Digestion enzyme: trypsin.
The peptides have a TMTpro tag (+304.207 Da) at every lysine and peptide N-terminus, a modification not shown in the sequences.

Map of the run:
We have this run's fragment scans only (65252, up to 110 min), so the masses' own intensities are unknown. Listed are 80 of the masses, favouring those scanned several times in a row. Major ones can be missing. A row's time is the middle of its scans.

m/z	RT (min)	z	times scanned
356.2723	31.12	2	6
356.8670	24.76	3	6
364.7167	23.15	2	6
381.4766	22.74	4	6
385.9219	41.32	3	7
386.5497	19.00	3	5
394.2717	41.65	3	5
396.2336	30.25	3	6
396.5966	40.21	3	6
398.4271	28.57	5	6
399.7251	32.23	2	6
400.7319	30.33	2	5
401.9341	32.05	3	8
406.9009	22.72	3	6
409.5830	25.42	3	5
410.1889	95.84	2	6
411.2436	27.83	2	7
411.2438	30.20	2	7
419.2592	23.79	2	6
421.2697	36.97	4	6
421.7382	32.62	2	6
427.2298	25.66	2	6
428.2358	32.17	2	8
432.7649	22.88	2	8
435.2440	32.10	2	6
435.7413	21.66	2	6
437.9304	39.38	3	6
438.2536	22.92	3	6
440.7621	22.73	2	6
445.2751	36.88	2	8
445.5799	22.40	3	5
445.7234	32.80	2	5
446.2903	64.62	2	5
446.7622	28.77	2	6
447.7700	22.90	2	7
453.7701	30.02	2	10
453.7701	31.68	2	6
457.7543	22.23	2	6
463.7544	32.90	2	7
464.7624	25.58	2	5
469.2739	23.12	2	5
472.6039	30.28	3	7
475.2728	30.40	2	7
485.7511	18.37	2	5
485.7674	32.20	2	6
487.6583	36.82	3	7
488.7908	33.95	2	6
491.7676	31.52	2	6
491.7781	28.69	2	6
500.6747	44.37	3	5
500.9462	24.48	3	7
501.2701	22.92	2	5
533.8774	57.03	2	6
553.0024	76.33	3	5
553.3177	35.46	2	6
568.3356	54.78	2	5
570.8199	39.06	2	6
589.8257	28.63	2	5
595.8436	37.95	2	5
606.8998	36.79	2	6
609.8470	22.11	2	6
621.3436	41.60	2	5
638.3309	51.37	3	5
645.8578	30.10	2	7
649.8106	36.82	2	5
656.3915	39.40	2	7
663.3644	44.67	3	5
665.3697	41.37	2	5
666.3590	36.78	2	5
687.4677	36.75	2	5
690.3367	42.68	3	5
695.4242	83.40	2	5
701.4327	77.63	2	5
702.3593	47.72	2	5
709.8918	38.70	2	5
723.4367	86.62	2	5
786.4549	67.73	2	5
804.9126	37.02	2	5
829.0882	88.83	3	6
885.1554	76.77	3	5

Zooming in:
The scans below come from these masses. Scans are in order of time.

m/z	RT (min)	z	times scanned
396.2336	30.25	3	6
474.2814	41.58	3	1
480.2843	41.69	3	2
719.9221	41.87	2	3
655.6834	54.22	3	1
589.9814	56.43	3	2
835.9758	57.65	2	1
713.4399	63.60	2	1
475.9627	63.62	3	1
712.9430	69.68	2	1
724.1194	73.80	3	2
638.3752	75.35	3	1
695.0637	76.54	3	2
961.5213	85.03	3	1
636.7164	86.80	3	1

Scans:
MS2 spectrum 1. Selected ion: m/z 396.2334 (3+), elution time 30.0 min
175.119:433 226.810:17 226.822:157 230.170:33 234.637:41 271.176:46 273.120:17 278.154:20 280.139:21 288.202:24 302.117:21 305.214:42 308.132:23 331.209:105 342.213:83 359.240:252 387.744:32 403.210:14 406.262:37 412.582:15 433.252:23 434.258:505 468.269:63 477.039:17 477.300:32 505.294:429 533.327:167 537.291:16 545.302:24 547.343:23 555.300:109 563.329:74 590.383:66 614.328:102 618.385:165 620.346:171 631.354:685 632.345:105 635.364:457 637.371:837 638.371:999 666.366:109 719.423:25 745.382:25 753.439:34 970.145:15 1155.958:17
Sequence: EVVSHGVR
Match probability: 0.99
Fragment annotation:
175.119 y1
234.637 y4++
278.154 y5++
305.214 whole tag
331.209 y3
406.262 a1
434.258 b1
468.269 y4
533.327 b2
537.291 y5-H2O
555.300 y5
719.423 b4
753.439 y7

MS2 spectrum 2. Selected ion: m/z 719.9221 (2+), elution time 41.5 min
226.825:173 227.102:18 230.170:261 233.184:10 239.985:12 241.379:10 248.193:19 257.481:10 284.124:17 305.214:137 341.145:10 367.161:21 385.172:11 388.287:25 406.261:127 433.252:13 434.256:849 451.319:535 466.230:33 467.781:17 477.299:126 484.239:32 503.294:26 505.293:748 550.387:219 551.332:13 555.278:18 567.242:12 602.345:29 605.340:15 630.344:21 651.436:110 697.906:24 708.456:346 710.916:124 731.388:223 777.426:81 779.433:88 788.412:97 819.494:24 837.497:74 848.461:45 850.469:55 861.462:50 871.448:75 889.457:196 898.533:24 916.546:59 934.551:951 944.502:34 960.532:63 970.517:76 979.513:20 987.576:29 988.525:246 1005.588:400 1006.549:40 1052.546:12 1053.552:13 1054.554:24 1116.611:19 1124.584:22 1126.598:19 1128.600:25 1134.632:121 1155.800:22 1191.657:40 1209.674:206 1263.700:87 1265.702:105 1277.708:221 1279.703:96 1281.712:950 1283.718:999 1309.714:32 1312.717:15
Sequence: EAPEGTVK
Match probability: 0.99
Fragment annotation:
227.102 PE internal
284.124 PEG internal
305.214 whole tag
385.172 PEGT internal
406.261 a1
434.256 b1
451.319 y1
467.781 y6++
477.299 a2
484.239 PEGTV internal
503.294 y7++
505.293 b2
550.387 y2
602.345 b3
651.436 y3
708.456 y4
710.916 precursor-H2O++
731.388 b4
788.412 b5
819.494 y5-H2O
837.497 y5
861.462 a6
871.448 b6-H2O
889.457 b6
916.546 y6-H2O
934.551 y6
960.532 a7
970.517 b7-H2O
987.576 y7-H2O
988.525 b7
1005.588 y7

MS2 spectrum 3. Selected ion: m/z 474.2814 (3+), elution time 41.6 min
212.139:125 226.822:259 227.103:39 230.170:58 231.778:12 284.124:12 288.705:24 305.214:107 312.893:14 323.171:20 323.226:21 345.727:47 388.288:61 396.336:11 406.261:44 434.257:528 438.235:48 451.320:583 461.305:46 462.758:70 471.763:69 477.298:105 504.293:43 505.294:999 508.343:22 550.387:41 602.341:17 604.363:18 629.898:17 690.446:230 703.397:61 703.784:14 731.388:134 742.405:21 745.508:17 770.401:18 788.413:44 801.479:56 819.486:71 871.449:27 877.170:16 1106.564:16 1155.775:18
Compared with scan 2, this peptide measures about 18.01 Da lighter. Recurring here: scan 2's b1, b2, b3, b4, b5, y1 and y2. Shifted by that mass: scan 2's b6 to 871.449, y4 to 690.446, y5 to 819.486.
Sequence: EAPEGT(-18.01)VK
Match probability: 0.90
Fragment annotation:
227.103 PE internal
284.124 PEG internal
305.214 whole tag
345.727 y4++
406.261 a1
434.257 b1
451.320 y1
477.298 a2
505.294 b2
550.387 y2
602.341 b3
690.446 y4
703.397 a4
731.388 b4
770.401 b5-H2O
788.413 b5
801.479 y5-H2O
819.486 y5
871.449 b6

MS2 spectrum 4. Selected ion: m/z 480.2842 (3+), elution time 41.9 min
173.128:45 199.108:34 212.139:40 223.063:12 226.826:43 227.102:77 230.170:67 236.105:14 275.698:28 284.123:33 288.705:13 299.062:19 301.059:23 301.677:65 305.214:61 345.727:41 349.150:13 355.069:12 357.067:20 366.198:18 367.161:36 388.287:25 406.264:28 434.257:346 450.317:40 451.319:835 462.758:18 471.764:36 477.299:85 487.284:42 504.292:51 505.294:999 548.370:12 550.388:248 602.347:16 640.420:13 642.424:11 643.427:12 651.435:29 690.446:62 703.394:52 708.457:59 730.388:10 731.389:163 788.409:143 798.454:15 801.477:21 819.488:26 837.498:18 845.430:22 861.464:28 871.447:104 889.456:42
The same neutral mass as scan 2, at another charge and at about the same time. Shared peaks include scan 2's b4, b5, b6, y1, y2, y3, y4 and y5.
Sequence: EAPEGTVK
Match probability: 0.99
Fragment annotation:
199.108 PE-CO internal
227.102 PE internal
275.698 y2++
284.123 PEG internal
305.214 whole tag
345.727 y4-H2O++
406.264 a1
434.257 b1
451.319 y1
477.299 a2
487.284 b2-H2O
505.294 b2
550.388 y2
602.347 b3
651.435 y3
690.446 y4-H2O
703.394 a4
708.457 y4
731.389 b4
788.409 b5
819.488 y5-H2O
837.498 y5
861.464 a6
871.447 b6-H2O
889.456 b6

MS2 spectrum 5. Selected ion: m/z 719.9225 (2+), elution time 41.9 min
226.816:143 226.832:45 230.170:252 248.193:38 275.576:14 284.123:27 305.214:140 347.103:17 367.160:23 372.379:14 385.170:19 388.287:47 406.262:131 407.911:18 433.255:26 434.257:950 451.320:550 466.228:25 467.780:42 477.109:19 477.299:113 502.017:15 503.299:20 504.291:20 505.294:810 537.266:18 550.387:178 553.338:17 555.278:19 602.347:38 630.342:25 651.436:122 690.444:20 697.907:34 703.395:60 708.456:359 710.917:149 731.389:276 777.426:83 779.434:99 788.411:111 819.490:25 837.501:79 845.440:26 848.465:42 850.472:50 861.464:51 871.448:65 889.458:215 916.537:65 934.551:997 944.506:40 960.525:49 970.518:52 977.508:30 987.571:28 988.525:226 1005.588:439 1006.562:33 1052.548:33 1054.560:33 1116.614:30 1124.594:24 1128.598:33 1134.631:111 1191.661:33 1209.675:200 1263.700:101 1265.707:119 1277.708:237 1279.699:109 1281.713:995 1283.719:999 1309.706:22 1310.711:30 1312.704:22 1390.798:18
The same neutral mass as scan 4, at another charge and at about the same time. The peaks in common include that scan's b4, b5, b6, y1, y2, y3, y4 and y5.
Sequence: EAPEGTVK
Match probability: 0.99
Fragment annotation:
284.123 PEG internal
305.214 whole tag
385.170 PEGT internal
406.262 a1
434.257 b1
451.320 y1
467.780 y6++
477.299 a2
503.299 y7++
505.294 b2
550.387 y2
602.347 b3
651.436 y3
690.444 y4-H2O
703.395 a4
708.456 y4
710.917 precursor-H2O++
731.389 b4
788.411 b5
819.490 y5-H2O
837.501 y5
861.464 a6
871.448 b6-H2O
889.458 b6
916.537 y6-H2O
934.551 y6
960.525 a7
970.518 b7-H2O
987.571 y7-H2O
988.525 b7
1005.588 y7

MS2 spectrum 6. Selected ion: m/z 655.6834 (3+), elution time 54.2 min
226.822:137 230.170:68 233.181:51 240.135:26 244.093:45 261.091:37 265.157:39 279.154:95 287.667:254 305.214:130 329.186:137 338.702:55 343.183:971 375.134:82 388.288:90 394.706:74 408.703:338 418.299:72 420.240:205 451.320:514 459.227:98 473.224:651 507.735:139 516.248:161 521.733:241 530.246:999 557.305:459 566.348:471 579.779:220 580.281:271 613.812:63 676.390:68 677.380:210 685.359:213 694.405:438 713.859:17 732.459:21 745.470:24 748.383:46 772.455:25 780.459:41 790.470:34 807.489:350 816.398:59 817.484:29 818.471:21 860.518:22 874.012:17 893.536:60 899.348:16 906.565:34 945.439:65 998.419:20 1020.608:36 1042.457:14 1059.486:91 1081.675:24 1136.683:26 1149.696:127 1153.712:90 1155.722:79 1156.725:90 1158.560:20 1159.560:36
Sequence: DHQMENVLQDK
Match probability: 0.99
Fragment annotation:
244.093 EN internal
261.091 ME internal
279.154 b2++
305.214 whole tag
338.702 y3-H2O++
343.183 b3++
375.134 MEN internal
408.703 b4++
420.240 b1
451.320 y1
473.224 b5++
521.733 b6-NH3++
530.246 b6++
557.305 b2
566.348 y2
579.779 b7++
580.281 b7++ M+1
676.390 y3-H2O
677.380 y3-NH3
685.359 b3
694.405 y3
807.489 y4
816.398 b4
906.565 y5
945.439 b5
1020.608 y6
1042.457 b6-NH3
1059.486 b6
1158.560 b7

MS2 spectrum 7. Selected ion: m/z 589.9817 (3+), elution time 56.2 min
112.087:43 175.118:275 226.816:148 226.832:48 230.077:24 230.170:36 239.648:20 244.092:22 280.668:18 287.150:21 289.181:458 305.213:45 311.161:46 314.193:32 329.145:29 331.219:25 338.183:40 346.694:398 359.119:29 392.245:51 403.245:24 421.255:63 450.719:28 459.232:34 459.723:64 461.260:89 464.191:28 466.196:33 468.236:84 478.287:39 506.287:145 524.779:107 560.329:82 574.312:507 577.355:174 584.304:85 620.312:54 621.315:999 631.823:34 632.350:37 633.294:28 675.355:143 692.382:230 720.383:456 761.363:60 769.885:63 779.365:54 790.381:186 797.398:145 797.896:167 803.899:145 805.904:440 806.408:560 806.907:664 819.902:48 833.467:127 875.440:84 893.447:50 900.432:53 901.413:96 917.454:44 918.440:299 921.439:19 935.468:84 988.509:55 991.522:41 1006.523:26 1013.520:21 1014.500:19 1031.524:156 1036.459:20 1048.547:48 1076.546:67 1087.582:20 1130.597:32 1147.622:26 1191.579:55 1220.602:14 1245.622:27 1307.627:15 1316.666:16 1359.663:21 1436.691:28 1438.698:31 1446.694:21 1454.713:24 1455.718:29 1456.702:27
Sequence: SNDVIQDDVFRR
Match probability: 0.99
Fragment annotation:
112.087 imm R-NH3
175.118 y1
230.077 ND internal
239.648 y3++
244.092 QD internal
280.668 y4-NH3++
289.181 y4++
305.213 whole tag
314.193 y2-NH3
329.145 NDV internal
331.219 y2
338.183 y5-NH3++
346.694 y5++
359.119 QDD internal
392.245 b1
403.245 VFR internal
459.232 y7-H2O++
459.723 y7-NH3++
461.260 y3-NH3
468.236 y7++
478.287 y3
506.287 b2
524.779 y8++
560.329 y4-NH3
574.312 y9++
577.355 y4
584.304 precursor-NH3+++
621.315 b3
631.823 y10++
675.355 y5-NH3
692.382 y5
720.383 b4
790.381 y6-NH3
833.467 b5
917.454 y7-H2O
918.440 y7-NH3
935.468 y7
1031.524 y8-NH3
1048.547 y8
1076.546 b7
1130.597 y9-NH3
1147.622 y9
1191.579 b8
1245.622 y10-NH3
1359.663 y11-NH3

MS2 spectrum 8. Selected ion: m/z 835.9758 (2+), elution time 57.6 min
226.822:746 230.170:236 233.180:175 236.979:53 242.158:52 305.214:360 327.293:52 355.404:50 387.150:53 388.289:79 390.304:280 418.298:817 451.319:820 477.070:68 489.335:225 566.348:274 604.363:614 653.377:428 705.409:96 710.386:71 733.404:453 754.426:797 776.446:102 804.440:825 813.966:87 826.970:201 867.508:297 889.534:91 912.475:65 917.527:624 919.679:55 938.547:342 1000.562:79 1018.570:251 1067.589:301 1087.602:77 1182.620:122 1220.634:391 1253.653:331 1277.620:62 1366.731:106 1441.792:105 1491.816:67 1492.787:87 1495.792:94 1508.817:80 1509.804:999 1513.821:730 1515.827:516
Sequence: IADEAITSDK
Match probability: 0.99
Fragment annotation:
305.214 whole tag
387.150 ADEA internal
390.304 a1
418.298 b1
451.319 y1
489.335 b2
566.348 y2
604.363 b3
653.377 y3
705.409 a4
733.404 b4
754.426 y4
776.446 a5
804.440 b5
826.970 precursor-H2O++
867.508 y5
889.534 a6
917.527 b6
938.547 y6
1000.562 b7-H2O
1018.570 b7
1067.589 y7
1087.602 b8-H2O
1182.620 y8
1220.634 b9
1253.653 y9

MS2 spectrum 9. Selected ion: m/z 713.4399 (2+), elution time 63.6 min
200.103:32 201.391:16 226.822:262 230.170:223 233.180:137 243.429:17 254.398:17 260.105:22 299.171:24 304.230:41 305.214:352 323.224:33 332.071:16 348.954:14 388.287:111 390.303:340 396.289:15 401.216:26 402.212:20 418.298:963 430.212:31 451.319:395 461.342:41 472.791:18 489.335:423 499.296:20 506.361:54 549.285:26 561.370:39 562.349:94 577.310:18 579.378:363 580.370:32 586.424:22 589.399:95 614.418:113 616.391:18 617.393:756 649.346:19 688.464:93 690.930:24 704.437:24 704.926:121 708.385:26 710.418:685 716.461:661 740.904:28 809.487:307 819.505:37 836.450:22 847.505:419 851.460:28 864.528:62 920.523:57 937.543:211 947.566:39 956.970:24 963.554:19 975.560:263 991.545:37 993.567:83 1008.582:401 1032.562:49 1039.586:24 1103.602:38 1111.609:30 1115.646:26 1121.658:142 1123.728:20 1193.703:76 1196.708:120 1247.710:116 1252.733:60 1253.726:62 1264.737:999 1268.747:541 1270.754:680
Sequence: LAQVMQK
Match probability: 0.99
Fragment annotation:
200.103 AQ internal
260.105 MQ internal
299.171 AQV internal
305.214 whole tag
390.303 a1
418.298 b1
430.212 AQVM internal
451.319 y1
461.342 a2
489.335 b2
561.370 y2-H2O
562.349 y2-NH3
579.378 y2
589.399 a3
617.393 b3
688.464 a4
704.437 precursor-H2O++
704.926 precursor-NH3++
710.418 y3
716.461 b4
809.487 y4
819.505 a5
847.505 b5
920.523 y5-NH3
937.543 y5
947.566 a6
975.560 b6
1008.582 y6

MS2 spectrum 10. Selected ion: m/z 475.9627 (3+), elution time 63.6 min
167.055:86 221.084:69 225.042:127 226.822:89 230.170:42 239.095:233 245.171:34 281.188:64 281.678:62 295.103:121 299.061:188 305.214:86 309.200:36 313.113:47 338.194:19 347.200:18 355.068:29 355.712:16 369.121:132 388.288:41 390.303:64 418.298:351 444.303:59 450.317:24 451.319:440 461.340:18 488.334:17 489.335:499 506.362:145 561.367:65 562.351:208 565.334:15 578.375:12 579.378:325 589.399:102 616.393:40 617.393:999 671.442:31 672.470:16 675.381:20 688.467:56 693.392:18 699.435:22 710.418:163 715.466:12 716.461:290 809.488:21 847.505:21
The same neutral mass as scan 9, in a different charge state and at about the same time. Recurring here: scan 9's b2, b3, b4, b5, y1, y2, y3 and y4.
Sequence: LAQVMQK
Match probability: 0.99
Fragment annotation:
281.678 y2-NH3++
305.214 whole tag
347.200 y3-NH3++
355.712 y3++
390.303 a1
418.298 b1
451.319 y1
461.340 a2
489.335 b2
561.367 y2-H2O
562.351 y2-NH3
579.378 y2
589.399 a3
617.393 b3
688.467 a4
693.392 y3-NH3
699.435 b4-NH3
710.418 y3
716.461 b4
809.488 y4
847.505 b5

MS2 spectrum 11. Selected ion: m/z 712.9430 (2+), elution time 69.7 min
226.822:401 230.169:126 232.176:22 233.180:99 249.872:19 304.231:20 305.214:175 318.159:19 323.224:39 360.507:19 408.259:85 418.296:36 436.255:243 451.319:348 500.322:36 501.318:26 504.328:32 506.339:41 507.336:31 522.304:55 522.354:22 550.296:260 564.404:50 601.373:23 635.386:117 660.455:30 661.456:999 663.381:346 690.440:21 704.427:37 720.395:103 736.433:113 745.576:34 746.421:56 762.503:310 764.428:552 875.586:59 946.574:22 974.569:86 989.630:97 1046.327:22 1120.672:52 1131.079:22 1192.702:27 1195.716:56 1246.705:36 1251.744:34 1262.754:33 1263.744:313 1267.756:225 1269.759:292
Sequence: MNLTPLK
Match probability: 0.99
Fragment annotation:
305.214 whole tag
408.259 a1
436.255 b1
451.319 y1
522.304 a2
550.296 b2
564.404 y2
635.386 a3
661.456 y3
663.381 b3
704.427 precursor-NH3++
736.433 a4
746.421 b4-H2O
762.503 y4
764.428 b4
875.586 y5
946.574 a6
974.569 b6
989.630 y6

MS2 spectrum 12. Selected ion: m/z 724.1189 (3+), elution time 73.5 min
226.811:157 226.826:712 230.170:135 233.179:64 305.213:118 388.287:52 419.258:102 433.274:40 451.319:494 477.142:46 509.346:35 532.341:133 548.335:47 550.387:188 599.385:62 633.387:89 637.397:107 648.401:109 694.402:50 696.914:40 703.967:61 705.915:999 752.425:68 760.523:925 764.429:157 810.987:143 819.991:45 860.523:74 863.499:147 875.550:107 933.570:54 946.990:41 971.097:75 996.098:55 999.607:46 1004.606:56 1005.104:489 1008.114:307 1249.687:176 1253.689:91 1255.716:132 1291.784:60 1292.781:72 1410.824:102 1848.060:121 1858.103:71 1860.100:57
Sequence: NLTMVKDPLVK
Match probability: 0.99
Fragment annotation:
305.213 whole tag
419.258 b1
451.319 y1
532.341 b2
548.335 KD internal
550.387 y2
633.387 b3
648.401 b6++
696.914 b7-H2O++
703.967 y7++
705.915 b7++
760.523 y4
764.429 b4
810.987 b9++
860.523 b10++
863.499 b5
875.550 y5
1410.824 b7

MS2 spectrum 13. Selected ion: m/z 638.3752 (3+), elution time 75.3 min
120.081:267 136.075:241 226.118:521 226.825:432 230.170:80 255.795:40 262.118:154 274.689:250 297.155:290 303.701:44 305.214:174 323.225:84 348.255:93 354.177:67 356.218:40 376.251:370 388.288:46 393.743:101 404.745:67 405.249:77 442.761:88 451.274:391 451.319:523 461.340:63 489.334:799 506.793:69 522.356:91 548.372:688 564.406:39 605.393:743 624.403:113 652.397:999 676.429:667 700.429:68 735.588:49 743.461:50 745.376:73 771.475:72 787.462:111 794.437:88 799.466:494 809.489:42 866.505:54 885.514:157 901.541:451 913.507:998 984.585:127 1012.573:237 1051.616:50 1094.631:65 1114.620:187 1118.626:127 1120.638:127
Sequence: ALYFNVPQAGPK
Match probability: 0.99
Fragment annotation:
120.081 imm F
136.075 imm Y
226.118 PQ internal
262.118 FN internal
274.689 y2++
297.155 PQA internal
305.214 whole tag
348.255 a1
354.177 PQAG internal
376.251 b1
442.761 y6-NH3++
451.274 y6++
451.319 y1
461.340 a2
489.334 b2
548.372 y2
605.393 y3
624.403 a3
652.397 b3
676.429 y4
771.475 a4
787.462 y5-NH3
799.466 b4
885.514 a5
901.541 y6
913.507 b5
984.585 a6
1012.573 b6

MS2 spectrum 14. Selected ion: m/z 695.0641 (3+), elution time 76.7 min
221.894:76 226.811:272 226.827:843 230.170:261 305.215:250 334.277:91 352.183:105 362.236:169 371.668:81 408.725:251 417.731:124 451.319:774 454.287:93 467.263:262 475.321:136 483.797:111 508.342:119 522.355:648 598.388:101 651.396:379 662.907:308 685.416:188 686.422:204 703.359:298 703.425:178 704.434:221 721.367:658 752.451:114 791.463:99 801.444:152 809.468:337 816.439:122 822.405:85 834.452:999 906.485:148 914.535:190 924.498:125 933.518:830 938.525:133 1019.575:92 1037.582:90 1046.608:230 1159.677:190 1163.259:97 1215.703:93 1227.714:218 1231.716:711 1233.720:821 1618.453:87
Sequence: EGETLVLLDGTEAK
Match probability: 0.99
Fragment annotation:
305.215 whole tag
451.319 y1
522.355 y2
651.396 y3
703.359 b4-H2O
721.367 b4
752.451 y4
791.463 y5-H2O
809.468 y5
816.439 b5-H2O
834.452 b5
906.485 y6-H2O
924.498 y6
933.518 b6
1019.575 y7-H2O
1037.582 y7
1046.608 b7
1159.677 b8
1231.716 y9-H2O

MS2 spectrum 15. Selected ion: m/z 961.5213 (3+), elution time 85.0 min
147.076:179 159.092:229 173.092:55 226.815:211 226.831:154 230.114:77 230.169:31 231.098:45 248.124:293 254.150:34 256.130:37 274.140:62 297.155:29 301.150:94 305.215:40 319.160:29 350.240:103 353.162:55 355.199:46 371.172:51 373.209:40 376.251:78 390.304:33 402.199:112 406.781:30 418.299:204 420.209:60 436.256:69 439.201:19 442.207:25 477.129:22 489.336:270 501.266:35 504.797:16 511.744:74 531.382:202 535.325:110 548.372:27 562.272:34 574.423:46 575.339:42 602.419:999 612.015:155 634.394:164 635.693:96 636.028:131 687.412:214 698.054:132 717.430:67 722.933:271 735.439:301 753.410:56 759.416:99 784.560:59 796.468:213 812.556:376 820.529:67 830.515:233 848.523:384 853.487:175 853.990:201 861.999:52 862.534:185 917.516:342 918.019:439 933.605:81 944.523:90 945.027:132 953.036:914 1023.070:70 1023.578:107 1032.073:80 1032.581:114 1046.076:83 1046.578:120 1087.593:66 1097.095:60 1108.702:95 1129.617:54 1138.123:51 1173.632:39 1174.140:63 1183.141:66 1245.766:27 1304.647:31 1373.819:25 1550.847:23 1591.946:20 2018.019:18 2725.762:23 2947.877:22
Sequence: LIAPLPAQHQAFNQAWTTAVTATQ
Match probability: 0.99
Fragment annotation:
147.076 y1
159.092 imm W
173.092 TA internal
230.114 y2-H2O
231.098 y2-NH3
248.124 y2
256.130 TTA-H2O internal
274.140 TTA internal
297.155 PAQ internal
301.150 y3-H2O
305.215 whole tag
319.160 y3
373.209 TTAV internal
390.304 a1
402.199 y4-H2O
418.299 b1
420.209 y4
501.266 y5-H2O
531.382 b2
562.272 PAQHQ internal
574.423 a3
602.419 b3
687.412 b10++
722.933 b11++
784.560 a5
796.468 b12++
812.556 b5
853.487 b13++
853.990 b13++ M+1
917.516 b14++
918.019 b14++ M+1
944.523 b15-NH3++
945.027 b15-NH3++ M+1
953.036 b15++
1046.076 b16++
1046.578 b16++ M+1
1087.593 b17-H2O++
1108.702 b8
1138.123 b18-H2O++
1173.632 b19-H2O++
1174.140 b19-H2O++ M+1
1245.766 b9
1373.819 b10

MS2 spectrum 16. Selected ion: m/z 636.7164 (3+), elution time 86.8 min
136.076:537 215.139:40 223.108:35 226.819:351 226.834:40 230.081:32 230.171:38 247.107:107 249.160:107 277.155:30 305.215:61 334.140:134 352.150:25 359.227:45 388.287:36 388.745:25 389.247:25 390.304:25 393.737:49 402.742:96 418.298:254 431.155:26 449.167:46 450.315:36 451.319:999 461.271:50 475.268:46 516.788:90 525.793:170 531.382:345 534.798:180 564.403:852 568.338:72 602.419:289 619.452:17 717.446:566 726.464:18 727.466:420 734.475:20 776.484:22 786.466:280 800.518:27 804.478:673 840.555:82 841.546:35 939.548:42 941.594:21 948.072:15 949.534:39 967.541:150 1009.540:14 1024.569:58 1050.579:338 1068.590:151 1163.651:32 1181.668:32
Sequence: LLADSYTLYLK
Match probability: 0.99
Fragment annotation:
136.076 imm Y
215.139 TL internal
249.160 LY-CO internal
277.155 LY internal
305.215 whole tag
334.140 SYT-H2O internal
352.150 SYT internal
390.304 a1
418.298 b1
451.319 y1
531.382 b2
564.403 y2
602.419 b3
717.446 b4
727.466 y3
776.484 a5
786.466 b5-H2O
804.478 b5
840.555 y4
939.548 a6
941.594 y5
949.534 b6-H2O
967.541 b6
1050.579 b7-H2O
1068.590 b7
1181.668 b8

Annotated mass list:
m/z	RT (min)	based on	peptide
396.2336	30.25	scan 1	EVVSHGVR
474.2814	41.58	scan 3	EAPEGT(-18.01)VK
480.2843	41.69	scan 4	EAPEGTVK
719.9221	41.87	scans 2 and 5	EAPEGTVK
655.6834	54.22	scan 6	DHQMENVLQDK
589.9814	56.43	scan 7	SNDVIQDDVFRR
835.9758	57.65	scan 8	IADEAITSDK
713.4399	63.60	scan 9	LAQVMQK
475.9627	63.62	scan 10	LAQVMQK
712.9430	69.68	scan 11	MNLTPLK
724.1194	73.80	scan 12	NLTMVKDPLVK
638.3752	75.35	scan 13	ALYFNVPQAGPK
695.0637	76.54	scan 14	EGETLVLLDGTEAK
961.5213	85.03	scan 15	LIAPLPAQHQAFNQAWTTAVTATQ
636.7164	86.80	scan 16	LLADSYTLYLK